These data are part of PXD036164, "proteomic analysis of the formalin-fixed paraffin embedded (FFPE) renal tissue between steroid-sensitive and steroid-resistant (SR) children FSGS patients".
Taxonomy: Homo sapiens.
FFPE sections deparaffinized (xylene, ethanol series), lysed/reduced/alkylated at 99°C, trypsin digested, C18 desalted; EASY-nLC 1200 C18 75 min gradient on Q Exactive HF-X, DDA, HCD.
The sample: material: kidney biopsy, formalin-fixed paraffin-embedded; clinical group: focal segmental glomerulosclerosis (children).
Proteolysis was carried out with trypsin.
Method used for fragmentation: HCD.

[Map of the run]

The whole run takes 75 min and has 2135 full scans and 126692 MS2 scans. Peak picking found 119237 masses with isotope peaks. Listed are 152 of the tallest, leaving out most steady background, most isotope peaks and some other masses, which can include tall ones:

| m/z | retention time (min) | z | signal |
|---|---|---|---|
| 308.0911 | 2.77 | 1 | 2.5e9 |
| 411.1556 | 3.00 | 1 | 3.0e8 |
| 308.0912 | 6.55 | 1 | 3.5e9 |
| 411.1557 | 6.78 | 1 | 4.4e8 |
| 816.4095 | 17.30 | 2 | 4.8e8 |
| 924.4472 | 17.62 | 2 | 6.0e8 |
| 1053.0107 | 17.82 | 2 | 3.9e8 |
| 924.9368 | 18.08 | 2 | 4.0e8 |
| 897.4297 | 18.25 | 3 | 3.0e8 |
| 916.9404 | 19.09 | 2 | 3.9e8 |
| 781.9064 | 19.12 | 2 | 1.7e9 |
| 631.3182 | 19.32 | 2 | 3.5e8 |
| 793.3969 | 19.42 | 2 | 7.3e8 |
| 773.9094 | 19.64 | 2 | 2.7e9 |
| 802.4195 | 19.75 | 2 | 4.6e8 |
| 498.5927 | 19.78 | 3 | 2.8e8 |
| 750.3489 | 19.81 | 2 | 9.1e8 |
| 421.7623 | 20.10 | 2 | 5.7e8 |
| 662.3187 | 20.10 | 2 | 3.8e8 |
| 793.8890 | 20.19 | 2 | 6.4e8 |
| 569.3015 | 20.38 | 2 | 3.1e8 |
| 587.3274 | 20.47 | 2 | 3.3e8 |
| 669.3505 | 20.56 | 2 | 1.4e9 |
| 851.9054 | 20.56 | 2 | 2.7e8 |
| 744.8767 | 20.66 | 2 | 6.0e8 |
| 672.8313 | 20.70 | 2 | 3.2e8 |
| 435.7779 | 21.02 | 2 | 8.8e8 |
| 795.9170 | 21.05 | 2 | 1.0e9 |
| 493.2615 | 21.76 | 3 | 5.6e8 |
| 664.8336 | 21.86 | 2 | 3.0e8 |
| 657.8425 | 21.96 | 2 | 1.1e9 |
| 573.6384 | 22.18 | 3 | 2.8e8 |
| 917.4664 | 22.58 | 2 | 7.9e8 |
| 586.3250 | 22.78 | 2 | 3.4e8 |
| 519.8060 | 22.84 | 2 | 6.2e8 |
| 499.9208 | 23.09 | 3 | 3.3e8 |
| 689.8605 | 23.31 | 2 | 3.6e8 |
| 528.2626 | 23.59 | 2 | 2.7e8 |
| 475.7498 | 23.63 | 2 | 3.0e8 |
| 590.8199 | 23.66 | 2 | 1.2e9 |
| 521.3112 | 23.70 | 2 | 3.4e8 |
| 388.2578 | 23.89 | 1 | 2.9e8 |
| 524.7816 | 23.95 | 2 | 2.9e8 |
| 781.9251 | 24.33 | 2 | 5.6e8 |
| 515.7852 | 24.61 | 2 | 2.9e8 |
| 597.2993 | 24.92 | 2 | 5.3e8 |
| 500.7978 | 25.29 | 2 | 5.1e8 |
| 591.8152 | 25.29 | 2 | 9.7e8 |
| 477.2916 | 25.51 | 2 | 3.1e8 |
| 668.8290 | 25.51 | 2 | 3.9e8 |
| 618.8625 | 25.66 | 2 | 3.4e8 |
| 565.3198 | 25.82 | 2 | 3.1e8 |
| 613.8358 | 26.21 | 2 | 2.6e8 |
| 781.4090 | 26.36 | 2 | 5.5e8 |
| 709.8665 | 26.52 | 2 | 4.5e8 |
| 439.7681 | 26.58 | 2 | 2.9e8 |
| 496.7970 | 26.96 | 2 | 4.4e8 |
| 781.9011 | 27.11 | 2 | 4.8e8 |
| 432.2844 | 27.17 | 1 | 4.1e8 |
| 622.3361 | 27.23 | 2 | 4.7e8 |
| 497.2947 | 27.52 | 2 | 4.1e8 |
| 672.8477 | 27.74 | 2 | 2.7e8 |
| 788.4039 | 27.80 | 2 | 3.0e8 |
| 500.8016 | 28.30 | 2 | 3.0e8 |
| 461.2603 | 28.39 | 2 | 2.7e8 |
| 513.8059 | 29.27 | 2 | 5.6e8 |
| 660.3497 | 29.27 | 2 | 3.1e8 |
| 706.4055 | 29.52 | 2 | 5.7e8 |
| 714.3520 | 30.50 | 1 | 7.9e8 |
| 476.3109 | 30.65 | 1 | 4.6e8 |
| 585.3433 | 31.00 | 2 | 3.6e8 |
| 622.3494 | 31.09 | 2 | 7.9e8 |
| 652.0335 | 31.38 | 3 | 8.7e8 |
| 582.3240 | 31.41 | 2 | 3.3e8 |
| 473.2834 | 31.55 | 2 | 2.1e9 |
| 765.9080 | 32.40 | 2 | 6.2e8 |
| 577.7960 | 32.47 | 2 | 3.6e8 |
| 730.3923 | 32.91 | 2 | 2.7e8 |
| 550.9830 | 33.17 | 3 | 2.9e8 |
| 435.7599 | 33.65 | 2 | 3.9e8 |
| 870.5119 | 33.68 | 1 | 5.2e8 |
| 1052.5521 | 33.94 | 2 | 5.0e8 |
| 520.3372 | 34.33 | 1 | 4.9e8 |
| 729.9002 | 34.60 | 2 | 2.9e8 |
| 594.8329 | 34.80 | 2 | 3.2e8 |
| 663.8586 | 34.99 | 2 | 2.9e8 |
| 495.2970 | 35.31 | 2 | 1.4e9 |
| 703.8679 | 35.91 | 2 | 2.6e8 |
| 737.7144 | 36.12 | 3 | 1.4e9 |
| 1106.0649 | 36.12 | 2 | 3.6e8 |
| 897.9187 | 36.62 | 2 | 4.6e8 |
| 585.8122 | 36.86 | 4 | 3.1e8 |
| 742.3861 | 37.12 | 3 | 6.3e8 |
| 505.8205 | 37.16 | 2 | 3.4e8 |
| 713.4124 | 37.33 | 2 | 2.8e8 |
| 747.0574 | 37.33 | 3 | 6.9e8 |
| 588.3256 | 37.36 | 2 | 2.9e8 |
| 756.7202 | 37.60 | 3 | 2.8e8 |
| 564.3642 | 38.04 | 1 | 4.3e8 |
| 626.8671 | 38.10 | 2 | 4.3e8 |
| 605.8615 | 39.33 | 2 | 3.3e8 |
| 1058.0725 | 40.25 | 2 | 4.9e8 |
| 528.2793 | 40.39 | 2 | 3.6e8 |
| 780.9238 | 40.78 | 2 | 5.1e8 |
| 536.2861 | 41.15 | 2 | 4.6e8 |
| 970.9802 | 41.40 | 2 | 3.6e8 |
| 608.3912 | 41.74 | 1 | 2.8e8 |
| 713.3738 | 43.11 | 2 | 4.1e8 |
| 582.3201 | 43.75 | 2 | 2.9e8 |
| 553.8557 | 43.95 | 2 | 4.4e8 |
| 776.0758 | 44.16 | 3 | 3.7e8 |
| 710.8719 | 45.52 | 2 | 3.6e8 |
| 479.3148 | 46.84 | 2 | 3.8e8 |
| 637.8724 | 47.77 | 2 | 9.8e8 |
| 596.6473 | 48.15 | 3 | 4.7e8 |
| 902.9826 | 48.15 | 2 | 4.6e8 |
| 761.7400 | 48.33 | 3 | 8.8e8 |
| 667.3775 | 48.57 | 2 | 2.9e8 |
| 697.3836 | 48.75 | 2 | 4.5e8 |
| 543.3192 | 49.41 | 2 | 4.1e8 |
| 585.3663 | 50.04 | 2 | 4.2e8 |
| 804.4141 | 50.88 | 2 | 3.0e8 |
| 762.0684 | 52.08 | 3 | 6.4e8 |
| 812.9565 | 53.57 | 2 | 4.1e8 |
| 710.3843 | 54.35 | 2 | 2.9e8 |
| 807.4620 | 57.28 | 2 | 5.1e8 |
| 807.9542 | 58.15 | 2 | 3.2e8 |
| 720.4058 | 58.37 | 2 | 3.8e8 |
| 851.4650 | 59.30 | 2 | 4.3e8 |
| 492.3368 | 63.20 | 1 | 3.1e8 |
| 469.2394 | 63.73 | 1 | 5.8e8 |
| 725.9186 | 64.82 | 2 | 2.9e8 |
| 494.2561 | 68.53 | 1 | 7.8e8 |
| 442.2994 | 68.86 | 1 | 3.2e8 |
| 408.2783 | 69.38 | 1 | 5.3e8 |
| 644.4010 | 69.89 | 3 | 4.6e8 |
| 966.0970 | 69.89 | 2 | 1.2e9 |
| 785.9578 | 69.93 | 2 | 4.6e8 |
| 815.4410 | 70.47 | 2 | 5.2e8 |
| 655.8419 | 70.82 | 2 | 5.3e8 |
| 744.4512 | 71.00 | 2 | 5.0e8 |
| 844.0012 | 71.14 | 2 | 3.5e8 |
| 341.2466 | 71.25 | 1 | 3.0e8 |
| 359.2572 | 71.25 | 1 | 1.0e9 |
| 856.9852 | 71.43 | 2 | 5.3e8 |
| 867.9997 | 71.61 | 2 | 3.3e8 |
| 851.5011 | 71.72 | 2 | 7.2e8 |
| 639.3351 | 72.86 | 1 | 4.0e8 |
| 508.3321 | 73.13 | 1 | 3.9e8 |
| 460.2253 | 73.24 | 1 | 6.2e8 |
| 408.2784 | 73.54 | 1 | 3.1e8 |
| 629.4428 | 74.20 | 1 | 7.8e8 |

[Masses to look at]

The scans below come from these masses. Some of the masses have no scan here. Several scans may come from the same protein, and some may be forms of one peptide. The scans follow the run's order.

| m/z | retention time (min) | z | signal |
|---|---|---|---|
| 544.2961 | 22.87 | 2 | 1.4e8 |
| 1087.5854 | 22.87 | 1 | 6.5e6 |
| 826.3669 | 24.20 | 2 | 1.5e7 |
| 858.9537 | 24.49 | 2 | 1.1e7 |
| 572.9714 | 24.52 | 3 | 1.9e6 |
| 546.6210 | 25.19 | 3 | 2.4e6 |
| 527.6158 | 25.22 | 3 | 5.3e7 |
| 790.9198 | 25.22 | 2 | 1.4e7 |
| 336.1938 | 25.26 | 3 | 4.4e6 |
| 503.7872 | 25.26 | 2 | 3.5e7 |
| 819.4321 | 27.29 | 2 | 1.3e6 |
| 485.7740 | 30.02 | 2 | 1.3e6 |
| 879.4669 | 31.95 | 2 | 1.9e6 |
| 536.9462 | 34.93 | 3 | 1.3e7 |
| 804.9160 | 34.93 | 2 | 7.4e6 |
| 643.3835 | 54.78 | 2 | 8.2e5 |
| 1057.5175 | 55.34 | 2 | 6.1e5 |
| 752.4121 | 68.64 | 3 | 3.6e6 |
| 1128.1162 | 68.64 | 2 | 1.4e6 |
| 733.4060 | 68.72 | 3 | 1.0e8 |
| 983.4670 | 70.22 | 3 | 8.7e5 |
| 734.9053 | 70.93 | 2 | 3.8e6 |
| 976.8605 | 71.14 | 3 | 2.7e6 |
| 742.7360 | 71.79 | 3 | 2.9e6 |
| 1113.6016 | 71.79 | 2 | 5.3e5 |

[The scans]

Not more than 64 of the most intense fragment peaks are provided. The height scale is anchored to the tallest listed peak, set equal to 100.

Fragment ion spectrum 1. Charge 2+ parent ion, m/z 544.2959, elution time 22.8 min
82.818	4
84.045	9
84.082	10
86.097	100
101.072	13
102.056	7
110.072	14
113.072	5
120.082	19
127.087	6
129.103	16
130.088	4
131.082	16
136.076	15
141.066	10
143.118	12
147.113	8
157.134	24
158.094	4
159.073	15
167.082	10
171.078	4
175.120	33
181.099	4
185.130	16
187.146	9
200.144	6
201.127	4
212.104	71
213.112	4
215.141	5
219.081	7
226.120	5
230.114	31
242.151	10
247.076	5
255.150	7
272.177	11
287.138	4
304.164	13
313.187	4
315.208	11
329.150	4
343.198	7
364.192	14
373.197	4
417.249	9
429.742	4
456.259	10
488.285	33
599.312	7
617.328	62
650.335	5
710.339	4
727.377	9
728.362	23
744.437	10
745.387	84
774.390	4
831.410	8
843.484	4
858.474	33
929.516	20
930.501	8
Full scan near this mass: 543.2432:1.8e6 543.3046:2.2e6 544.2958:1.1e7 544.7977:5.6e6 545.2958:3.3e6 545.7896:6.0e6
Proposed peptide: ASALQEALER
Confidence: 0.99
Other possibilities: none close
Annotated peaks:
82.818	4	?
84.045	9	immonium E-H2O
84.082	10	?
86.097	100	immonium L/I
101.072	13	immonium Q
102.056	7	immonium E
110.072	14	?
113.072	5	?
120.082	19	?
127.087	6	?
129.103	16	?
130.088	4	?
131.082	16	a2
136.076	15	?
141.066	10	b2-H2O
143.118	12	?
147.113	8	?
157.134	24	int AL-CO
158.094	4	y1-NH3
159.073	15	b2
167.082	10	?
171.078	4	?
175.120	33	y1
181.099	4	?
185.130	16	int AL
187.146	9	?
200.144	6	?
201.127	4	?
212.104	71	b3-H2O
213.112	4	?
215.141	5	?
219.081	7	?
226.120	5	?
230.114	31	b3
242.151	10	int LQ
247.076	5	?
255.150	7	?
272.177	11	?
287.138	4	y2-NH3
304.164	13	y2
313.187	4	int ALQ
315.208	11	?
329.150	4	?
343.198	7	b4
364.192	14	y6-H2O(2+)
373.197	4	y6(2+)
417.249	9	y3
429.742	4	y7(2+)
456.259	10	y8-H2O(2+)
488.285	33	y4
599.312	7	y5-H2O
617.328	62	y5
650.335	5	?
710.339	4	?
727.377	9	y6-H2O
728.362	23	y6-NH3
744.437	10	?
745.387	84	y6
774.390	4	?
831.410	8	?
843.484	4	?
858.474	33	y7
929.516	20	y8
930.501	8	?

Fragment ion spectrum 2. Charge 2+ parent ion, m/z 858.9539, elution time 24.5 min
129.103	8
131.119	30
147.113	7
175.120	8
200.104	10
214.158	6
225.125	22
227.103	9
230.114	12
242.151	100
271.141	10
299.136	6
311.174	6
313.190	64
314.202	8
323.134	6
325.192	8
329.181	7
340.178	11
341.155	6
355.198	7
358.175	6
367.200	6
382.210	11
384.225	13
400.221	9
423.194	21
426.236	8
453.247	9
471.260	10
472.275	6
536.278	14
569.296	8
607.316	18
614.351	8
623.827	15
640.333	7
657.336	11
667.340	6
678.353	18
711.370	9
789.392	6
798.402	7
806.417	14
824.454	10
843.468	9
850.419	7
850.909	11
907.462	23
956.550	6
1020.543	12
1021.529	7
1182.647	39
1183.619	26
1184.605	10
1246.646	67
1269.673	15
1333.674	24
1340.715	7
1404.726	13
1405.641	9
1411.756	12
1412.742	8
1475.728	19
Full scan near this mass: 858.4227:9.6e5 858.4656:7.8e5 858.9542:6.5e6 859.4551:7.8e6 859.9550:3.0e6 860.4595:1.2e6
Proposed peptide: LQAASPELTQAAIM[Oxidation]EK
Confidence: 0.99
Other possibilities: none close
Annotated peaks:
129.103	8	y1-H2O
131.119	30	?
147.113	7	y1
175.120	8	?
200.104	10	int QA
214.158	6	a2
225.125	22	b2-NH3
227.103	9	int PE
230.114	12	int TQ
242.151	100	b2
271.141	10	int QAA
299.136	6	?
311.174	6	?
313.190	64	b3
314.202	8	?
323.134	6	?
325.192	8	?
329.181	7	?
340.178	11	?
341.155	6	?
355.198	7	?
358.175	6	int QAAS
367.200	6	b4-NH3
382.210	11	?
384.225	13	b4
400.221	9	?
423.194	21	y3
426.236	8	?
453.247	9	b5-H2O
471.260	10	b5
472.275	6	?
536.278	14	y4
569.296	8	int PELTQ
607.316	18	y5
614.351	8	y6-CH4SO
623.827	15	y11(2+)
640.333	7	int PELTQA
657.336	11	?
667.340	6	y12(2+)
678.353	18	y6
711.370	9	?
789.392	6	y7-NH3
798.402	7	?
806.417	14	y7
824.454	10	?
843.468	9	y8-CH4SO
850.419	7	?
850.909	11	?
907.462	23	y8
956.550	6	y9-CH4SO
1020.543	12	y9
1021.529	7	b10-H2O
1182.647	39	y11-CH4SO
1183.619	26	?
1184.605	10	?
1246.646	67	y11
1269.673	15	y12-CH4SO
1333.674	24	y12
1340.715	7	y13-CH4SO
1404.726	13	y13
1405.641	9	?
1411.756	12	y14-CH4SO
1412.742	8	?
1475.728	19	?

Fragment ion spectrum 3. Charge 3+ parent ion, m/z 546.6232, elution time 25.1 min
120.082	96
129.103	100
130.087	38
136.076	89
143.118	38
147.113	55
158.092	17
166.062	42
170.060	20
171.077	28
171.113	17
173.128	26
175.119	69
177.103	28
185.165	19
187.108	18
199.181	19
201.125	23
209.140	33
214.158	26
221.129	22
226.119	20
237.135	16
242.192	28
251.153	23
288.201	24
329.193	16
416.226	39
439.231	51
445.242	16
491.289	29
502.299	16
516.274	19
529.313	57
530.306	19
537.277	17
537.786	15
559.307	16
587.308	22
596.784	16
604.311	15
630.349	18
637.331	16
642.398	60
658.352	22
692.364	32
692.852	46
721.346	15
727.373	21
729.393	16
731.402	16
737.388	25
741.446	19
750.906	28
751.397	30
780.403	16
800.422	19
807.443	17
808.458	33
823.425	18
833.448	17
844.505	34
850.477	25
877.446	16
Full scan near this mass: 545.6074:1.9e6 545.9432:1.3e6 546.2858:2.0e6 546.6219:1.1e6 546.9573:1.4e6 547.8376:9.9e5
Proposed peptide: unknown

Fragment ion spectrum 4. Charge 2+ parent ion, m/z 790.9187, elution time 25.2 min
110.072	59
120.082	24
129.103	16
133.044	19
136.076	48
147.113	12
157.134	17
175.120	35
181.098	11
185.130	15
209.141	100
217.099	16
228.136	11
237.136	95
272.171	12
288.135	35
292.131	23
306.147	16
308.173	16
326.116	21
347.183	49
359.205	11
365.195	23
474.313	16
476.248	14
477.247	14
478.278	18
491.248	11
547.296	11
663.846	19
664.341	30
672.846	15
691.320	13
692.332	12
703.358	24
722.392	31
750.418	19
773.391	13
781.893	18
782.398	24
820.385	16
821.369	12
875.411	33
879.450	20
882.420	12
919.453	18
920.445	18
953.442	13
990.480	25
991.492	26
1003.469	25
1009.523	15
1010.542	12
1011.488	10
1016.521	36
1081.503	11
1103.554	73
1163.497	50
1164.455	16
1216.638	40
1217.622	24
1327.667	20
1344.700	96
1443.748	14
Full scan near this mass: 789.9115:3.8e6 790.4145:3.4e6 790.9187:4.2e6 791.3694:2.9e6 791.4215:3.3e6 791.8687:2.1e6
Proposed peptide: HVQLSHEFESLVR
Confidence: 0.99
Other possibilities: none close
Annotated peaks:
110.072	59	immonium H
120.082	24	immonium F
129.103	16	?
133.044	19	?
136.076	48	?
147.113	12	?
157.134	17	?
175.120	35	y1
181.098	11	?
185.130	15	?
209.141	100	a2
217.099	16	?
228.136	11	int VQ
237.136	95	b2
272.171	12	?
288.135	35	?
292.131	23	?
306.147	16	?
308.173	16	?
326.116	21	?
347.183	49	b3-H2O
359.205	11	?
365.195	23	b3
474.313	16	?
476.248	14	?
477.247	14	?
478.278	18	b4
491.248	11	?
547.296	11	b5-H2O
663.846	19	y11-H2O(2+)
664.341	30	y11-NH3(2+)
672.846	15	y11(2+)
691.320	13	?
692.332	12	?
703.358	24	?
722.392	31	y12(2+)
750.418	19	y6
773.391	13	?
781.893	18	?
782.398	24	p-NH3(2+)
820.385	16	?
821.369	12	?
875.411	33	?
879.450	20	?
882.420	12	?
919.453	18	?
920.445	18	?
953.442	13	?
990.480	25	?
991.492	26	?
1003.469	25	?
1009.523	15	?
1010.542	12	?
1011.488	10	?
1016.521	36	y8
1081.503	11	?
1103.554	73	y9
1163.497	50	?
1164.455	16	?
1216.638	40	y10
1217.622	24	?
1327.667	20	y11-NH3
1344.700	96	y11
1443.748	14	?
Probable co-eluting peptide: FSAIC[Carbamidomethyl]QGDGTWSPR (2+), giving y2 272.171, b3 306.147, y3 359.205, y6 703.358, y9 1003.469, y10 1163.497

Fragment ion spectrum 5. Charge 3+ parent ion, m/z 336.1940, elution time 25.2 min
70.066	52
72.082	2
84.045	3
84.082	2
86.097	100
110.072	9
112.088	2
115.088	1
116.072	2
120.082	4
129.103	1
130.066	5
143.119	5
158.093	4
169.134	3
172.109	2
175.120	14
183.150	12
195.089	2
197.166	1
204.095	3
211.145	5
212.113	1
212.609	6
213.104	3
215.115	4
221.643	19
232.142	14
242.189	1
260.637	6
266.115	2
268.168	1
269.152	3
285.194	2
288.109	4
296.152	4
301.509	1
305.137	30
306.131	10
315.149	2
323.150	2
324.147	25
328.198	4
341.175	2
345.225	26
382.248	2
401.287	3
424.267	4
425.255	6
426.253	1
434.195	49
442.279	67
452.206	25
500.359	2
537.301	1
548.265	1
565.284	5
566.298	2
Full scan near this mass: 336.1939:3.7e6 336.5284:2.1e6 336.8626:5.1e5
Proposed peptide: HWQIPLGR
Confidence: 0.99
Other possibilities: none close
Annotated peaks:
70.066	52	immonium P
72.082	2	?
84.045	3	immonium Q-NH3
84.082	2	?
86.097	100	immonium L/I
110.072	9	immonium H
112.088	2	immonium R-NH3
115.088	1	?
116.072	2	?
120.082	4	?
129.103	1	?
130.066	5	?
143.119	5	?
158.093	4	y1-NH3
169.134	3	?
172.109	2	?
175.120	14	y1
183.150	12	int IP-CO
195.089	2	?
197.166	1	?
204.095	3	?
211.145	5	int IP
212.113	1	?
212.609	6	?
213.104	3	?
215.115	4	y2-NH3
221.643	19	y4(2+)
232.142	14	y2
242.189	1	?
260.637	6	?
266.115	2	?
268.168	1	int PLG
269.152	3	?
285.194	2	?
288.109	4	?
296.152	4	a2
301.509	1	?
305.137	30	?
306.131	10	?
315.149	2	int WQ
323.150	2	?
324.147	25	b2
328.198	4	y3-NH3
341.175	2	?
345.225	26	y3
382.248	2	?
401.287	3	?
424.267	4	y4-H2O
425.255	6	y4-NH3
426.253	1	?
434.195	49	b3-H2O
442.279	67	y4
452.206	25	b3
500.359	2	?
537.301	1	?
548.265	1	b4-NH3
565.284	5	?
566.298	2	?

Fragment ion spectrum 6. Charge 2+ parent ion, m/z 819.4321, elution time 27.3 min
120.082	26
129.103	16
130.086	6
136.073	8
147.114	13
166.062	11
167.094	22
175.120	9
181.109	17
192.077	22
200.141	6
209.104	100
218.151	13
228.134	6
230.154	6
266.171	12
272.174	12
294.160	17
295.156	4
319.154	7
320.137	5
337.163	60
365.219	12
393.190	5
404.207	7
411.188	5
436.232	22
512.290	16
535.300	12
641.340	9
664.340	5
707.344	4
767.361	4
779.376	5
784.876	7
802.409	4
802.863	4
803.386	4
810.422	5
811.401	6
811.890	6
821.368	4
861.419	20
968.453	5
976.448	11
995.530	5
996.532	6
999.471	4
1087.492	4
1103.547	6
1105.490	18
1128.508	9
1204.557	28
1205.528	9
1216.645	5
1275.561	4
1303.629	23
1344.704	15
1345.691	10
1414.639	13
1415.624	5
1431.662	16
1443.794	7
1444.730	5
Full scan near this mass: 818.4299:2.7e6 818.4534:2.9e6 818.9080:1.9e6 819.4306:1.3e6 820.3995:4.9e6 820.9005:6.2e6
Proposed peptide: H[Carbamidomethyl]VQLSHEFESLVR
Confidence: 0.30
Other possibilities: [Carbamidomethyl]-HVQLSHEFESLVR (0.10)
Same sequence; the site is what is uncertain.
Annotated peaks, taking the likeliest candidate:
120.082	26	immonium F
129.103	16	?
130.086	6	?
136.073	8	?
147.114	13	?
166.062	11	?
167.094	22	a1
175.120	9	y1
181.109	17	?
192.077	22	?
200.141	6	?
209.104	100	?
218.151	13	?
228.134	6	?
230.154	6	?
266.171	12	?
272.174	12	?
294.160	17	b2
295.156	4	?
319.154	7	?
320.137	5	?
337.163	60	?
365.219	12	?
393.190	5	?
404.207	7	b3-H2O
411.188	5	?
436.232	22	?
512.290	16	?
535.300	12	b4
641.340	9	?
664.340	5	y11-NH3(2+)
707.344	4	?
767.361	4	?
779.376	5	?
784.876	7	?
802.409	4	?
802.863	4	?
803.386	4	?
810.422	5	p-H2O(2+)
811.401	6	?
811.890	6	?
821.368	4	?
861.419	20	?
968.453	5	?
976.448	11	?
995.530	5	?
996.532	6	?
999.471	4	y8-NH3
1087.492	4	?
1103.547	6	y9
1105.490	18	?
1128.508	9	?
1204.557	28	?
1205.528	9	?
1216.645	5	y10
1275.561	4	?
1303.629	23	?
1344.704	15	y11
1345.691	10	?
1414.639	13	?
1415.624	5	?
1431.662	16	?
1443.794	7	y12
1444.730	5	?

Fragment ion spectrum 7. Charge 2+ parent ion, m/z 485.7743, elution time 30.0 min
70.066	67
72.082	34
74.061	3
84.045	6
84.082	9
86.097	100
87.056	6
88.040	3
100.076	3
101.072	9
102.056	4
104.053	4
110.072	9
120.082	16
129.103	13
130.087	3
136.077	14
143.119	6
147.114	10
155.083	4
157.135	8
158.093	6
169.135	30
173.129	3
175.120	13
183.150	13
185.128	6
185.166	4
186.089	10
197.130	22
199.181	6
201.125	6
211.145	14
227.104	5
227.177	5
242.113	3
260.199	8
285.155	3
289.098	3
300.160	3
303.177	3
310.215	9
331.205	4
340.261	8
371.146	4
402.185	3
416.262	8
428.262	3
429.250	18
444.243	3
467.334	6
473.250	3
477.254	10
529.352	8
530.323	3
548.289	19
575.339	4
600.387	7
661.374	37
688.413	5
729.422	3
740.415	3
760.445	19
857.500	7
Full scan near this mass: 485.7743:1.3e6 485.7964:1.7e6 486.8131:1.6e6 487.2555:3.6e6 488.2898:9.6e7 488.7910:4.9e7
Proposed peptide: [Formyl]-VNEALLQR
Confidence: 0.75
Other possibilities: none close
Annotated peaks:
70.066	67	?
72.082	34	immonium V
74.061	3	?
84.045	6	immonium E-H2O
84.082	9	?
86.097	100	immonium L/I
87.056	6	immonium N
88.040	3	?
100.076	3	a1
101.072	9	immonium Q
102.056	4	immonium E
104.053	4	?
110.072	9	?
120.082	16	?
129.103	13	?
130.087	3	?
136.077	14	?
143.119	6	?
147.114	10	?
155.083	4	?
157.135	8	?
158.093	6	y1-NH3
169.135	30	?
173.129	3	?
175.120	13	y1
183.150	13	?
185.128	6	?
185.166	4	?
186.089	10	?
197.130	22	?
199.181	6	?
201.125	6	?
211.145	14	?
227.104	5	?
227.177	5	?
242.113	3	b2
260.199	8	?
285.155	3	?
289.098	3	?
300.160	3	?
303.177	3	y2
310.215	9	?
331.205	4	?
340.261	8	?
371.146	4	?
402.185	3	?
416.262	8	y3
428.262	3	?
429.250	18	?
444.243	3	?
467.334	6	?
473.250	3	?
477.254	10	p-NH3(2+)
529.352	8	y4
530.323	3	?
548.289	19	?
575.339	4	?
600.387	7	y5
661.374	37	?
688.413	5	?
729.422	3	y6
740.415	3	?
760.445	19	?
857.500	7	?

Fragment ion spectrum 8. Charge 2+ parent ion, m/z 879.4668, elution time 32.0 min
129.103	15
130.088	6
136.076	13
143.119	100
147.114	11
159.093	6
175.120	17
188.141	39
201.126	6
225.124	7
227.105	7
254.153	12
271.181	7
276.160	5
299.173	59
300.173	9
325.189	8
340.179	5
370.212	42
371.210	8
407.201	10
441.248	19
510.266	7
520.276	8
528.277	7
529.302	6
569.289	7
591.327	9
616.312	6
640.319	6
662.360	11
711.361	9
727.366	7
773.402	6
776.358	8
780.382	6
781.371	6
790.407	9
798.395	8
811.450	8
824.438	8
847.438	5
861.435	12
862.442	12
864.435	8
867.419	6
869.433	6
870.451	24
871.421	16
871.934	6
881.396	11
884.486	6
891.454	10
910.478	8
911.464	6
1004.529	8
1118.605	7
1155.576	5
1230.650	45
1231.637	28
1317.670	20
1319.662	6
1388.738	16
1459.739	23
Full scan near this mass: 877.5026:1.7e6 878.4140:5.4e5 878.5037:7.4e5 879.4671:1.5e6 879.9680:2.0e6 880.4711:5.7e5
Proposed peptide: [Carbamidomethyl]-LQAASPELTQAAIMEK
Confidence: 0.70
Other possibilities: none close
Annotated peaks:
129.103	15	y1-H2O
130.088	6	y1-NH3
136.076	13	?
143.119	100	a1
147.114	11	y1
159.093	6	?
175.120	17	?
188.141	39	?
201.126	6	?
225.124	7	?
227.105	7	int PE
254.153	12	?
271.181	7	a2
276.160	5	y2
299.173	59	b2
300.173	9	?
325.189	8	?
340.179	5	?
370.212	42	b3
371.210	8	?
407.201	10	y3
441.248	19	b4
510.266	7	b5-H2O
520.276	8	y4
528.277	7	b5
529.302	6	?
569.289	7	?
591.327	9	y5
616.312	6	?
640.319	6	?
662.360	11	y6
711.361	9	?
727.366	7	?
773.402	6	y7-NH3
776.358	8	?
780.382	6	?
781.371	6	?
790.407	9	y7
798.395	8	?
811.450	8	?
824.438	8	?
847.438	5	?
861.435	12	?
862.442	12	?
864.435	8	?
867.419	6	?
869.433	6	?
870.451	24	p-H2O(2+)
871.421	16	?
871.934	6	?
881.396	11	?
884.486	6	?
891.454	10	y8
910.478	8	?
911.464	6	?
1004.529	8	y9
1118.605	7	?
1155.576	5	?
1230.650	45	y11
1231.637	28	?
1317.670	20	y12
1319.662	6	?
1388.738	16	y13
1459.739	23	y14

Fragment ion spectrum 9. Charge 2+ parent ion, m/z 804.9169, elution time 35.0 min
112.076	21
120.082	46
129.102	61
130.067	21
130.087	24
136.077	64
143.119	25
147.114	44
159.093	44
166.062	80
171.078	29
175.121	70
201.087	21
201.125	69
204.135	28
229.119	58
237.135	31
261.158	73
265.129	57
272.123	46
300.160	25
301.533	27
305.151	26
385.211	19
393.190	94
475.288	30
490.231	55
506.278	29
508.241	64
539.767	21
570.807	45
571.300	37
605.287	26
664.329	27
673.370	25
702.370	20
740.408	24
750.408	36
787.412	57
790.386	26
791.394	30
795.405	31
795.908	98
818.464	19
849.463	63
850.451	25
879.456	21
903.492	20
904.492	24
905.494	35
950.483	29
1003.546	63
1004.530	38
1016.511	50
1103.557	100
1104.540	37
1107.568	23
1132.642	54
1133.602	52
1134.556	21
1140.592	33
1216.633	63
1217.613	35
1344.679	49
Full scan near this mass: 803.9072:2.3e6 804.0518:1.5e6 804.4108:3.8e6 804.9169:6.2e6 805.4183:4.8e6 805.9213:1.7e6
Compared with scan 4, the neutral mass is about 28.00 Da heavier. Shared peaks include that scan's y1, y6, y8, y9, y10 and y11. Shifted by that mass: scan 4's b2 to 265.129, b3 to 393.190, b4 to 506.278.
Proposed peptide: [Formyl]-HVQLSHEFESLVR
Confidence: 0.85
Other possibilities: none close
Annotated peaks:
112.076	21	?
120.082	46	immonium F
129.102	61	?
130.067	21	?
130.087	24	?
136.077	64	?
143.119	25	?
147.114	44	?
159.093	44	?
166.062	80	b1
171.078	29	?
175.121	70	y1
201.087	21	?
201.125	69	?
204.135	28	?
229.119	58	?
237.135	31	a2
261.158	73	?
265.129	57	b2
272.123	46	?
300.160	25	?
301.533	27	?
305.151	26	?
385.211	19	?
393.190	94	b3
475.288	30	?
490.231	55	?
506.278	29	b4
508.241	64	?
539.767	21	?
570.807	45	?
571.300	37	?
605.287	26	?
664.329	27	y11-NH3(2+)
673.370	25	?
702.370	20	?
740.408	24	?
750.408	36	y6
787.412	57	?
790.386	26	?
791.394	30	?
795.405	31	?
795.908	98	p-H2O(2+)
818.464	19	?
849.463	63	?
850.451	25	?
879.456	21	y7
903.492	20	?
904.492	24	?
905.494	35	?
950.483	29	?
1003.546	63	?
1004.530	38	?
1016.511	50	y8
1103.557	100	y9
1104.540	37	?
1107.568	23	?
1132.642	54	?
1133.602	52	?
1134.556	21	?
1140.592	33	?
1216.633	63	y10
1217.613	35	?
1344.679	49	y11

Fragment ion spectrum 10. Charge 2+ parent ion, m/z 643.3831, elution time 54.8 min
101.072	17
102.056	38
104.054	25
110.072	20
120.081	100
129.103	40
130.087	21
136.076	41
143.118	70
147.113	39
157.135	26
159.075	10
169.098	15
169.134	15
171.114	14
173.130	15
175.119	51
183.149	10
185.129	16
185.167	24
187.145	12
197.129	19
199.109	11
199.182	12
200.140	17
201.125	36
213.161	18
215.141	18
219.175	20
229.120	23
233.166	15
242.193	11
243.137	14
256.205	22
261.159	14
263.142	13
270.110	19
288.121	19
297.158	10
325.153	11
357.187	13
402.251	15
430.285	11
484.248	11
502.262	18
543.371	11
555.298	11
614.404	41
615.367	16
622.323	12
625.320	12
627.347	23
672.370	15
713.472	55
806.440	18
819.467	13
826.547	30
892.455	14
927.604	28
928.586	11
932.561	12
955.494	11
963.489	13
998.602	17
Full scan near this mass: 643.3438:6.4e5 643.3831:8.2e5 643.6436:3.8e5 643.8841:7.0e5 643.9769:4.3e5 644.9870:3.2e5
Proposed peptide: ASEATLVALLAAR
Confidence: 0.99
Other possibilities: none close
Annotated peaks:
101.072	17	?
102.056	38	immonium E
104.054	25	?
110.072	20	?
120.081	100	?
129.103	40	?
130.087	21	?
136.076	41	?
143.118	70	?
147.113	39	?
157.135	26	?
159.075	10	b2
169.098	15	?
169.134	15	?
171.114	14	?
173.130	15	?
175.119	51	y1
183.149	10	?
185.129	16	?
185.167	24	?
187.145	12	?
197.129	19	?
199.109	11	?
199.182	12	?
200.140	17	?
201.125	36	?
213.161	18	?
215.141	18	?
219.175	20	?
229.120	23	?
233.166	15	?
242.193	11	?
243.137	14	?
256.205	22	?
261.159	14	?
263.142	13	?
270.110	19	b3-H2O
288.121	19	b3
297.158	10	?
325.153	11	?
357.187	13	?
402.251	15	?
430.285	11	y4
484.248	11	?
502.262	18	?
543.371	11	y5
555.298	11	?
614.404	41	y6
615.367	16	?
622.323	12	?
625.320	12	?
627.347	23	?
672.370	15	b7
713.472	55	y7
806.440	18	?
819.467	13	?
826.547	30	y8
892.455	14	?
927.604	28	y9
928.586	11	?
932.561	12	?
955.494	11	?
963.489	13	?
998.602	17	?

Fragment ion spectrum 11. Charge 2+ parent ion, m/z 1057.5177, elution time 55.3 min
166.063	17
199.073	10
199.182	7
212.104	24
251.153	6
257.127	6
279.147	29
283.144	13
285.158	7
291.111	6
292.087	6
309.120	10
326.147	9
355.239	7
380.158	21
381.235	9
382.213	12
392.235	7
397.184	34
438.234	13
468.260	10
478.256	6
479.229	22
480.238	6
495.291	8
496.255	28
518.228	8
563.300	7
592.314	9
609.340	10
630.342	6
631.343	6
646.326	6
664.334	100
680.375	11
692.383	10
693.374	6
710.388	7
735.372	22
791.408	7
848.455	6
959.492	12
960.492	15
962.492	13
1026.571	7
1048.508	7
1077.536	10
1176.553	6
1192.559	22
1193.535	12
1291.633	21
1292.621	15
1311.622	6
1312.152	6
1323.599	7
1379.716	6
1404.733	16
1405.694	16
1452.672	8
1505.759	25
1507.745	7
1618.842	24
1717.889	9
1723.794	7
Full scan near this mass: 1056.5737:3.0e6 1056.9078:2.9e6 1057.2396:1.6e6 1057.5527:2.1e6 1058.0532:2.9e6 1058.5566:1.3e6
Proposed peptide: [Formyl]-HLLNGVEFADSFNFNPHK
Confidence: 0.40
Other possibilities: none close
Annotated peaks:
166.063	17	b1
199.073	10	?
199.182	7	?
212.104	24	?
251.153	6	a2
257.127	6	?
279.147	29	b2
283.144	13	?
285.158	7	?
291.111	6	?
292.087	6	?
309.120	10	?
326.147	9	?
355.239	7	?
380.158	21	?
381.235	9	y3
382.213	12	?
392.235	7	b3
397.184	34	?
438.234	13	?
468.260	10	?
478.256	6	?
479.229	22	?
480.238	6	?
495.291	8	?
496.255	28	b9-H2O(2+)
518.228	8	?
563.300	7	b5
592.314	9	?
609.340	10	?
630.342	6	?
631.343	6	?
646.326	6	?
664.334	100	?
680.375	11	?
692.383	10	?
693.374	6	?
710.388	7	?
735.372	22	?
791.408	7	b7
848.455	6	?
959.492	12	?
960.492	15	?
962.492	13	?
1026.571	7	?
1048.508	7	p-H2O(2+)
1077.536	10	?
1176.553	6	y10
1192.559	22	?
1193.535	12	?
1291.633	21	?
1292.621	15	?
1311.622	6	?
1312.152	6	?
1323.599	7	y11
1379.716	6	?
1404.733	16	?
1405.694	16	?
1452.672	8	y12
1505.759	25	?
1507.745	7	?
1618.842	24	?
1717.889	9	?
1723.794	7	?

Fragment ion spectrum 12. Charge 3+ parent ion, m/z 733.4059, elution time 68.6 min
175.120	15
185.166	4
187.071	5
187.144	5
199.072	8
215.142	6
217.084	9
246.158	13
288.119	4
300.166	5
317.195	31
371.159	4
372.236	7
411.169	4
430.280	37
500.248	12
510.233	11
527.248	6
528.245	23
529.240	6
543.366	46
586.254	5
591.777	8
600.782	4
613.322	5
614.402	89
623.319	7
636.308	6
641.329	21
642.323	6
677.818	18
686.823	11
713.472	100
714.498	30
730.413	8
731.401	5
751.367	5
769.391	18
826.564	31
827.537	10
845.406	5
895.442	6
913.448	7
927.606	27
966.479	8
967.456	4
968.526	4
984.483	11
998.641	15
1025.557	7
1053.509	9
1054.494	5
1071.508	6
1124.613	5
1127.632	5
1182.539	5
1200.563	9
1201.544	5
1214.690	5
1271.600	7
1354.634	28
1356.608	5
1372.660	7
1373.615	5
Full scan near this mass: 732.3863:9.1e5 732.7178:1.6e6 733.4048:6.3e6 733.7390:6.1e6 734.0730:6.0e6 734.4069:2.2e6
Compared with scan 10, this peptide measures about 912.44 Da heavier. Recurring here: that scan's y1, y4, y5, y6, y7, y8 and y9. Moved by the same mass: scan 10's b2 to 1071.508 (b13 here), b3 to 1200.563 (b14 here).
Proposed peptide: AGEGGGVIQGSASEATLVALLAAR
Confidence: 0.99
Other possibilities: none close
Annotated peaks:
175.120	15	y1
185.166	4	?
187.071	5	int GE
187.144	5	int TL-CO
199.072	8	int SE-H2O
215.142	6	int TL
217.084	9	int SE
246.158	13	y2
288.119	4	int ASE
300.166	5	y3-NH3
317.195	31	y3
371.159	4	?
372.236	7	?
411.169	4	b6-H2O
430.280	37	y4
500.248	12	a7
510.233	11	b7-H2O
527.248	6	?
528.245	23	b7
529.240	6	?
543.366	46	y5
586.254	5	?
591.777	8	?
600.782	4	?
613.322	5	?
614.402	89	y6
623.319	7	b8-H2O
636.308	6	?
641.329	21	b8
642.323	6	?
677.818	18	?
686.823	11	?
713.472	100	y7
714.498	30	?
730.413	8	?
731.401	5	?
751.367	5	b9-H2O
769.391	18	b9
826.564	31	y8
827.537	10	?
845.406	5	?
895.442	6	b11-H2O
913.448	7	b11
927.606	27	y9
966.479	8	b12-H2O
967.456	4	b12-NH3
968.526	4	?
984.483	11	b12
998.641	15	y10
1025.557	7	?
1053.509	9	b13-H2O
1054.494	5	b13-NH3
1071.508	6	b13
1124.613	5	?
1127.632	5	?
1182.539	5	b14-H2O
1200.563	9	b14
1201.544	5	?
1214.690	5	?
1271.600	7	b15
1354.634	28	b16-H2O
1356.608	5	?
1372.660	7	b16
1373.615	5	?

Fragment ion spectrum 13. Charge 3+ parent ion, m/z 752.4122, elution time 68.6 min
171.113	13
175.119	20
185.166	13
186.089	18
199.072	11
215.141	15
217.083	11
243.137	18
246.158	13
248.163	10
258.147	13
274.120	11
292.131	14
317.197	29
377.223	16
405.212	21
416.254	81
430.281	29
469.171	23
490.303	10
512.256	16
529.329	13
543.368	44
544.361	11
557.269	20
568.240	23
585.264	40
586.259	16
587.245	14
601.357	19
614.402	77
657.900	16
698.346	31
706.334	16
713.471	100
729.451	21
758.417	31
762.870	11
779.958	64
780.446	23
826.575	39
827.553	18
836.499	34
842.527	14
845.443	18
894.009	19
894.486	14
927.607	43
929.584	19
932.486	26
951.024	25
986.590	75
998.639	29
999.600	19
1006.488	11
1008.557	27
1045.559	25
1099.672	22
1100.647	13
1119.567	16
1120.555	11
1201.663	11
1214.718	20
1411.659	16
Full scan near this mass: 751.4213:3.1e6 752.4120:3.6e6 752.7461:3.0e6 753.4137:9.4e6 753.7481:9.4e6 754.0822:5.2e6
Relative to scan 12, the neutral mass is about 57.02 Da heavier. The peaks in common include scan 12's y2, y3, y4, y5, y6, y7, y9 and y10. Moved by the same mass: that scan's b7 to 585.264, b8 to 698.346.
Proposed peptide: [Carbamidomethyl]-AGEGGGVIQGSASEATLVALLAAR
Confidence: 0.50
Other possibilities: AGE[Carbamidomethyl]GGGVIQGSASEATLVALLAAR (0.05)
Same sequence; the site is what is uncertain.
Annotated peaks, taking the likeliest candidate:
171.113	13	?
175.119	20	y1
185.166	13	?
186.089	18	b2
199.072	11	?
215.141	15	?
217.083	11	?
243.137	18	?
246.158	13	y2
248.163	10	?
258.147	13	?
274.120	11	?
292.131	14	?
317.197	29	y3
377.223	16	?
405.212	21	?
416.254	81	?
430.281	29	y4
469.171	23	?
490.303	10	?
512.256	16	?
529.329	13	?
543.368	44	y5
544.361	11	?
557.269	20	a7
568.240	23	?
585.264	40	b7
586.259	16	?
587.245	14	?
601.357	19	?
614.402	77	y6
657.900	16	?
698.346	31	b8
706.334	16	?
713.471	100	y7
729.451	21	?
758.417	31	?
762.870	11	?
779.958	64	?
780.446	23	?
826.575	39	?
827.553	18	?
836.499	34	?
842.527	14	?
845.443	18	?
894.009	19	?
894.486	14	?
927.607	43	y9
929.584	19	?
932.486	26	?
951.024	25	?
986.590	75	?
998.639	29	y10
999.600	19	?
1006.488	11	?
1008.557	27	?
1045.559	25	?
1099.672	22	?
1100.647	13	?
1119.567	16	?
1120.555	11	?
1201.663	11	?
1214.718	20	y12
1411.659	16	b16-H2O

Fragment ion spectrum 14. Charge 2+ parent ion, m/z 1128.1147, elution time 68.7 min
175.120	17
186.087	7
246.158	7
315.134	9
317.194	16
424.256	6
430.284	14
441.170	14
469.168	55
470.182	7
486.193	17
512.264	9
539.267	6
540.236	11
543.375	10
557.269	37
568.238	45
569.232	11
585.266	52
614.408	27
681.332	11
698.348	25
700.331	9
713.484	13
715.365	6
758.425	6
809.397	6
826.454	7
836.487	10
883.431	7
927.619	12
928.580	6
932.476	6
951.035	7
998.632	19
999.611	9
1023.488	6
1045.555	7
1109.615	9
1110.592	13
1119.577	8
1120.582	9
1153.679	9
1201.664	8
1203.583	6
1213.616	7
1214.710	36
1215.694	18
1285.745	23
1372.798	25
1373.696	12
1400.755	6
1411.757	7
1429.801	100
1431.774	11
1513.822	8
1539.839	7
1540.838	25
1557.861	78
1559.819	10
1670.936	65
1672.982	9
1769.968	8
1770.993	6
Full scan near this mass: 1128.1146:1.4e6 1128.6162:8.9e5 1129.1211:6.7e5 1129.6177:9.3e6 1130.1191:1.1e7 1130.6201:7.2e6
Proposed peptide: [Carbamidomethyl]-AGEGGGVIQGSASEATLVALLAAR
Confidence: 0.35
Other possibilities: AGE[Carbamidomethyl]GGGVIQGSASEATLVALLAAR (0.10)
Same sequence; the site is what is uncertain.
Annotated peaks, taking the likeliest candidate:
175.120	17	y1
186.087	7	b2
246.158	7	y2
315.134	9	b3
317.194	16	y3
424.256	6	?
430.284	14	y4
441.170	14	?
469.168	55	?
470.182	7	?
486.193	17	b6
512.264	9	?
539.267	6	?
540.236	11	?
543.375	10	?
557.269	37	a7
568.238	45	?
569.232	11	?
585.266	52	b7
614.408	27	y6
681.332	11	?
698.348	25	b8
700.331	9	?
713.484	13	?
715.365	6	?
758.425	6	?
809.397	6	?
826.454	7	?
836.487	10	?
883.431	7	b10
927.619	12	?
928.580	6	?
932.476	6	?
951.035	7	?
998.632	19	y10
999.611	9	?
1023.488	6	b12-H2O
1045.555	7	?
1109.615	9	?
1110.592	13	?
1119.577	8	p-NH3(2+)
1120.582	9	?
1153.679	9	?
1201.664	8	?
1203.583	6	?
1213.616	7	?
1214.710	36	y12
1215.694	18	?
1285.745	23	y13
1372.798	25	y14
1373.696	12	?
1400.755	6	?
1411.757	7	?
1429.801	100	y15
1431.774	11	?
1513.822	8	?
1539.839	7	y16-H2O
1540.838	25	y16-NH3
1557.861	78	y16
1559.819	10	?
1670.936	65	y17
1672.982	9	?
1769.968	8	?
1770.993	6	?

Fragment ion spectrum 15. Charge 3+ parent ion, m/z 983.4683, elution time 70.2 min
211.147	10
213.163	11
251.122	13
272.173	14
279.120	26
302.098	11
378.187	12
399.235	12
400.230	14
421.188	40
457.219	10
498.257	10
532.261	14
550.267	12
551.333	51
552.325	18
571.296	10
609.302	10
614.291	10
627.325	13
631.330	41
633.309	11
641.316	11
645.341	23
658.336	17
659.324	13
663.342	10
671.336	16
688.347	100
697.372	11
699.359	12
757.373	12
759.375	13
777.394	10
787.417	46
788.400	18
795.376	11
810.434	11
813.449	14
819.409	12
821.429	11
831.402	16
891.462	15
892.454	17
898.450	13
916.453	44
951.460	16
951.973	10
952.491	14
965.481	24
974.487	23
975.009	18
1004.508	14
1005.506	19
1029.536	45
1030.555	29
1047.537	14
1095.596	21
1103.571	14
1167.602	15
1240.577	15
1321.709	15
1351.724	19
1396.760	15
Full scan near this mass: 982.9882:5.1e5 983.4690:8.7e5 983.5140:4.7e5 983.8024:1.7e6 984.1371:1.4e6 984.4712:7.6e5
Proposed peptide: FMVATLGTTTC[Carbamidomethyl]C[Carbamidomethyl]SFDNLLEVGPIC[Carbamidomethyl]NK
Confidence: 0.90
Other possibilities: none close
Annotated peaks:
211.147	10	?
213.163	11	?
251.122	13	a2
272.173	14	?
279.120	26	b2
302.098	11	?
378.187	12	b3
399.235	12	?
400.230	14	?
421.188	40	y3
457.219	10	?
498.257	10	?
532.261	14	b5-H2O
550.267	12	b5
551.333	51	?
552.325	18	?
571.296	10	?
609.302	10	?
614.291	10	y5-NH3
627.325	13	?
631.330	41	y5
633.309	11	?
641.316	11	?
645.341	23	b6-H2O
658.336	17	?
659.324	13	?
663.342	10	b6
671.336	16	?
688.347	100	y6
697.372	11	?
699.359	12	?
757.373	12	?
759.375	13	?
777.394	10	?
787.417	46	y7
788.400	18	?
795.376	11	?
810.434	11	?
813.449	14	?
819.409	12	?
821.429	11	b8
831.402	16	?
891.462	15	?
892.454	17	?
898.450	13	y8-H2O
916.453	44	y8
951.460	16	?
951.973	10	?
952.491	14	?
965.481	24	?
974.487	23	?
975.009	18	?
1004.508	14	?
1005.506	19	b10-H2O
1029.536	45	y9
1030.555	29	?
1047.537	14	?
1095.596	21	?
1103.571	14	?
1167.602	15	?
1240.577	15	?
1321.709	15	?
1351.724	19	?
1396.760	15	?

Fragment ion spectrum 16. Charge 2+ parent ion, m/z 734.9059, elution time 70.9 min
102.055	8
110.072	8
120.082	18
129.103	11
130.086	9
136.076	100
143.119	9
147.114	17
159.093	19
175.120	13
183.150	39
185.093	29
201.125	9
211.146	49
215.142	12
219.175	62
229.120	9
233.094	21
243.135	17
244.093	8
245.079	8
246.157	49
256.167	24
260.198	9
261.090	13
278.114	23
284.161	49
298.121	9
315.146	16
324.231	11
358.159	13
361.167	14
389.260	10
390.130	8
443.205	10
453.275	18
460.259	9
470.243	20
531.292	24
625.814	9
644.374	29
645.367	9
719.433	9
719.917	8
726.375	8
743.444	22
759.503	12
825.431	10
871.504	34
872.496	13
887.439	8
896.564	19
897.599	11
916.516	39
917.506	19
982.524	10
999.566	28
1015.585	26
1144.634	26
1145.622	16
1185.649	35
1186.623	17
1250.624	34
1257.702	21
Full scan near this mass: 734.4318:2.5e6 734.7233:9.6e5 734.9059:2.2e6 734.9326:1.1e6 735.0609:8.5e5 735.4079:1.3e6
Proposed peptide: [Acetyl]-AAVWQQVLAVDAR
Confidence: 0.99
Other possibilities: none close
Annotated peaks:
102.055	8	?
110.072	8	?
120.082	18	?
129.103	11	?
130.086	9	?
136.076	100	?
143.119	9	?
147.114	17	?
159.093	19	immonium W
175.120	13	y1
183.150	39	?
185.093	29	b2
201.125	9	?
211.146	49	?
215.142	12	?
219.175	62	?
229.120	9	?
233.094	21	?
243.135	17	?
244.093	8	?
245.079	8	?
246.157	49	y2
256.167	24	a3
260.198	9	?
261.090	13	?
278.114	23	?
284.161	49	b3
298.121	9	?
315.146	16	?
324.231	11	?
358.159	13	?
361.167	14	?
389.260	10	?
390.130	8	?
443.205	10	int WQQ
453.275	18	?
460.259	9	y4
470.243	20	b4
531.292	24	y5
625.814	9	?
644.374	29	y6
645.367	9	?
719.433	9	?
719.917	8	?
726.375	8	?
743.444	22	y7
759.503	12	?
825.431	10	b7
871.504	34	y8
872.496	13	?
887.439	8	?
896.564	19	?
897.599	11	?
916.516	39	?
917.506	19	?
982.524	10	?
999.566	28	y9
1015.585	26	?
1144.634	26	?
1145.622	16	?
1185.649	35	y10
1186.623	17	?
1250.624	34	?
1257.702	21	?

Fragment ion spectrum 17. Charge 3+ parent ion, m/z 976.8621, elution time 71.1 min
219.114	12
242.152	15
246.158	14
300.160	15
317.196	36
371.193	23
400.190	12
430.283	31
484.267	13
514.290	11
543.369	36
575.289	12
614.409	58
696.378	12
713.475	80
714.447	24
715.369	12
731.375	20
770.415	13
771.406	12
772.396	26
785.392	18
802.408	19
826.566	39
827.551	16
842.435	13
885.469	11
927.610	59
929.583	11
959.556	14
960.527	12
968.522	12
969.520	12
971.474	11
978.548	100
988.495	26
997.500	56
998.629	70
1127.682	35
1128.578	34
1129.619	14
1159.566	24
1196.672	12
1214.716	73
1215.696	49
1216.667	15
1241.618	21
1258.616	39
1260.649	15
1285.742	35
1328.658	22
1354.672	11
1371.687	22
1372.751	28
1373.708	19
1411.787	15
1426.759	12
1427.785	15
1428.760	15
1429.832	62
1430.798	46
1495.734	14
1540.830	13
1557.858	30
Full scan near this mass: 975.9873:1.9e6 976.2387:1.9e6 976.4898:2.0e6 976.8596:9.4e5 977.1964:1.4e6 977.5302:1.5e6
Compared with scan 12, the neutral mass is about 730.37 Da heavier. The peaks in common include that scan's y3, y4, y5, y6, y7, y8, y9 and y10. Moved by the same mass: scan 12's b7 to 1258.616 (b13 here), b8 to 1371.687 (b14 here).
Proposed peptide: AFLNEK[Formyl]AGEGGGVIQGSASEATLVALLAAR
Confidence: 0.90
Other possibilities: none close
Annotated peaks:
219.114	12	b2
242.152	15	int IQ
246.158	14	y2
300.160	15	?
317.196	36	y3
371.193	23	?
400.190	12	?
430.283	31	y4
484.267	13	?
514.290	11	?
543.369	36	y5
575.289	12	b5
614.409	58	y6
696.378	12	?
713.475	80	y7
714.447	24	?
715.369	12	?
731.375	20	b6
770.415	13	y16-H2O(2+)
771.406	12	?
772.396	26	?
785.392	18	b7-NH3
802.408	19	b7
826.566	39	y8
827.551	16	?
842.435	13	?
885.469	11	?
927.610	59	y9
929.583	11	?
959.556	14	?
960.527	12	?
968.522	12	?
969.520	12	?
971.474	11	?
978.548	100	?
988.495	26	b9
997.500	56	?
998.629	70	y10
1127.682	35	y11
1128.578	34	?
1129.619	14	?
1159.566	24	b12
1196.672	12	?
1214.716	73	y12
1215.696	49	?
1216.667	15	?
1241.618	21	b26-NH3(2+)
1258.616	39	b13
1260.649	15	?
1285.742	35	y13
1328.658	22	?
1354.672	11	b14-NH3
1371.687	22	b14
1372.751	28	?
1373.708	19	?
1411.787	15	y15-H2O
1426.759	12	?
1427.785	15	?
1428.760	15	?
1429.832	62	y15
1430.798	46	?
1495.734	14	?
1540.830	13	y16-NH3
1557.858	30	y16

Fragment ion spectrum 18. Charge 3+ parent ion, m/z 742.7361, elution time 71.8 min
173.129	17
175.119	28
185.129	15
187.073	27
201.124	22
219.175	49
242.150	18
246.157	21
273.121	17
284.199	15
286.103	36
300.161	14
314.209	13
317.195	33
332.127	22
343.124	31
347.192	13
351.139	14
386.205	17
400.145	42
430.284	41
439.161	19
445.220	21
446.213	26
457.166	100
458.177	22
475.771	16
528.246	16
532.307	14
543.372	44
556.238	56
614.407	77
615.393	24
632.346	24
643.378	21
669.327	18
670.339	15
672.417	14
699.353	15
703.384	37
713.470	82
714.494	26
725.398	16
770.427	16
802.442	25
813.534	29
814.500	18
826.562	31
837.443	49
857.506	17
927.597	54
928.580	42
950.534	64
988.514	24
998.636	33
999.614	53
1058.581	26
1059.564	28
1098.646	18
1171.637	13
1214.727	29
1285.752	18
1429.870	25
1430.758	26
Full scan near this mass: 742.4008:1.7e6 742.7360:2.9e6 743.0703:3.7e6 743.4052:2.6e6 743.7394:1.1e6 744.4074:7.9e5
Compared with scan 12, the neutral mass is about 27.99 Da heavier. Shared peaks include scan 12's y3, y4, y5, y6, y7, y8, y9 and y10. Shifted by that mass: that scan's b7 to 556.238, b8 to 669.327.
Proposed peptide: [Formyl]-AGEGGGVIQGSASEATLVALLAAR
Confidence: 0.90
Other possibilities: none close
Annotated peaks:
173.129	17	?
175.119	28	y1
185.129	15	int AL
187.073	27	int GE
201.124	22	?
219.175	49	?
242.150	18	int IQ
246.157	21	y2
273.121	17	int QGS
284.199	15	int LVA
286.103	36	b3
300.161	14	y3-NH3
314.209	13	int TLV
317.195	33	y3
332.127	22	?
343.124	31	b4
347.192	13	?
351.139	14	?
386.205	17	int IQGS
400.145	42	b5
430.284	41	y4
439.161	19	b6-H2O
445.220	21	?
446.213	26	?
457.166	100	b6
458.177	22	?
475.771	16	?
528.246	16	a7
532.307	14	?
543.372	44	y5
556.238	56	b7
614.407	77	y6
615.393	24	?
632.346	24	?
643.378	21	y13(2+)
669.327	18	b8
670.339	15	?
672.417	14	?
699.353	15	?
703.384	37	?
713.470	82	y7
714.494	26	?
725.398	16	?
770.427	16	y16-H2O(2+)
802.442	25	?
813.534	29	?
814.500	18	?
826.562	31	y8
837.443	49	?
857.506	17	?
927.597	54	y9
928.580	42	?
950.534	64	?
988.514	24	?
998.636	33	y10
999.614	53	?
1058.581	26	?
1059.564	28	?
1098.646	18	?
1171.637	13	?
1214.727	29	y12
1285.752	18	y13
1429.870	25	?
1430.758	26	?

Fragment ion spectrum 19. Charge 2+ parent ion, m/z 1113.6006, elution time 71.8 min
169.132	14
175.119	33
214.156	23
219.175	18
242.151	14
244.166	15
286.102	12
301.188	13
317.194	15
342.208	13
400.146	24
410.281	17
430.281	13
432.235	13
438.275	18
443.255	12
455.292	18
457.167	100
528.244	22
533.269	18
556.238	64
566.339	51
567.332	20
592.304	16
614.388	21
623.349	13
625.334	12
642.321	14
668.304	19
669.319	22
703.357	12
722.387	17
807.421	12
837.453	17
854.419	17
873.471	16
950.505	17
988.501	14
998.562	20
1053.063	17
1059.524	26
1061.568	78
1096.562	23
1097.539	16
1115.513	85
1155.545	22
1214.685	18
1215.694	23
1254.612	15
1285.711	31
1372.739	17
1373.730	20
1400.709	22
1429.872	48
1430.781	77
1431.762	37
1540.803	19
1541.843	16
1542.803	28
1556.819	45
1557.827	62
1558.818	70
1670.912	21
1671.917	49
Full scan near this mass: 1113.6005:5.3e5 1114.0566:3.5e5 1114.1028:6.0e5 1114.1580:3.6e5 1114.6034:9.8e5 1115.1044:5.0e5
Proposed peptide: [Formyl]-AGEGGGVIQGSASEATLVALLAAR
Confidence: 0.40
Other possibilities: none close
Annotated peaks:
169.132	14	?
175.119	33	y1
214.156	23	?
219.175	18	?
242.151	14	?
244.166	15	?
286.102	12	b3
301.188	13	?
317.194	15	y3
342.208	13	?
400.146	24	b5
410.281	17	?
430.281	13	y4
432.235	13	?
438.275	18	?
443.255	12	?
455.292	18	?
457.167	100	b6
528.244	22	a7
533.269	18	?
556.238	64	b7
566.339	51	?
567.332	20	?
592.304	16	?
614.388	21	y6
623.349	13	?
625.334	12	?
642.321	14	?
668.304	19	?
669.319	22	b8
703.357	12	?
722.387	17	?
807.421	12	?
837.453	17	?
854.419	17	?
873.471	16	?
950.505	17	?
988.501	14	?
998.562	20	?
1053.063	17	?
1059.524	26	?
1061.568	78	?
1096.562	23	?
1097.539	16	?
1115.513	85	?
1155.545	22	?
1214.685	18	?
1215.694	23	?
1254.612	15	?
1285.711	31	?
1372.739	17	?
1373.730	20	?
1400.709	22	?
1429.872	48	?
1430.781	77	?
1431.762	37	?
1540.803	19	?
1541.843	16	?
1542.803	28	?
1556.819	45	?
1557.827	62	?
1558.818	70	?
1670.912	21	?
1671.917	49	?

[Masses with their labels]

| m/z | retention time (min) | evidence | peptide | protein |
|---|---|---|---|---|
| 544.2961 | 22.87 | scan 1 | ASALQEALER | DDC |
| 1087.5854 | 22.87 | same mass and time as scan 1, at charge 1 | ASALQEALER | DDC |
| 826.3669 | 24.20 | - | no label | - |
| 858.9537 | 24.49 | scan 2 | LQAASPELTQAAIM[Oxidation]EK | DDC |
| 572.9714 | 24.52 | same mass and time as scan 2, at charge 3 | LQAASPELTQAAIM[Oxidation]EK | DDC |
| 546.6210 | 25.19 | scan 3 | no label | - |
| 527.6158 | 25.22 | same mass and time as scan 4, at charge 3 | HVQLSHEFESLVR | DDC |
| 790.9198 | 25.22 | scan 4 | HVQLSHEFESLVR | DDC |
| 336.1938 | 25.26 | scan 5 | HWQIPLGR | DDC |
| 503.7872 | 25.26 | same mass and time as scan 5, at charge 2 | HWQIPLGR | DDC |
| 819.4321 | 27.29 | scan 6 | H[Carbamidomethyl]VQLSHEFESLVR (only a guess) | DDC, if the peptide is right |
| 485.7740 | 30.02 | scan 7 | [Formyl]-VNEALLQR (uncertain) | DDC, if the peptide is right |
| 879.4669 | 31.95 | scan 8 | [Carbamidomethyl]-LQAASPELTQAAIMEK (uncertain) | DDC, if the peptide is right |
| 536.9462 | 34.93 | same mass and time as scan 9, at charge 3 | [Formyl]-HVQLSHEFESLVR | DDC |
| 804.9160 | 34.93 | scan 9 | [Formyl]-HVQLSHEFESLVR | DDC |
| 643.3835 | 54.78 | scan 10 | ASEATLVALLAAR | DDC |
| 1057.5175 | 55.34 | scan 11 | [Formyl]-HLLNGVEFADSFNFNPHK (only a guess) | DDC, if the peptide is right |
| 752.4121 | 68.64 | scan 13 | [Carbamidomethyl]-AGEGGGVIQGSASEATLVALLAAR (uncertain) | DDC, if the peptide is right |
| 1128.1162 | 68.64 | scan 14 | [Carbamidomethyl]-AGEGGGVIQGSASEATLVALLAAR (only a guess) | DDC, if the peptide is right |
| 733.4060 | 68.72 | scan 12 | AGEGGGVIQGSASEATLVALLAAR | DDC |
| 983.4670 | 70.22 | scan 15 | FMVATLGTTTC[Carbamidomethyl]C[Carbamidomethyl]SFDNLLEVGPIC[Carbamidomethyl]NK | DDC |
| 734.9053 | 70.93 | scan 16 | [Acetyl]-AAVWQQVLAVDAR | WDR13 |
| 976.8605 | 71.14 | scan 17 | AFLNEK[Formyl]AGEGGGVIQGSASEATLVALLAAR | DDC |
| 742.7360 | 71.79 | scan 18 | [Formyl]-AGEGGGVIQGSASEATLVALLAAR | DDC |
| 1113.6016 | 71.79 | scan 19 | [Formyl]-AGEGGGVIQGSASEATLVALLAAR (only a guess) | DDC, if the peptide is right |

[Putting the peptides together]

- Scans 1, 2, 4, 5, 9, 10, 12, 15, 17 and 18: 8 peptides of Aromatic-L-amino-acid decarboxylase (DDC, P20711). These scans cover residues 131-160, 167-182, 219-228, 238-263, 348-355 and 381-393 of its 480 residues. Scans 6, 7, 8, 11, 13, 14 and 19 may belong here too.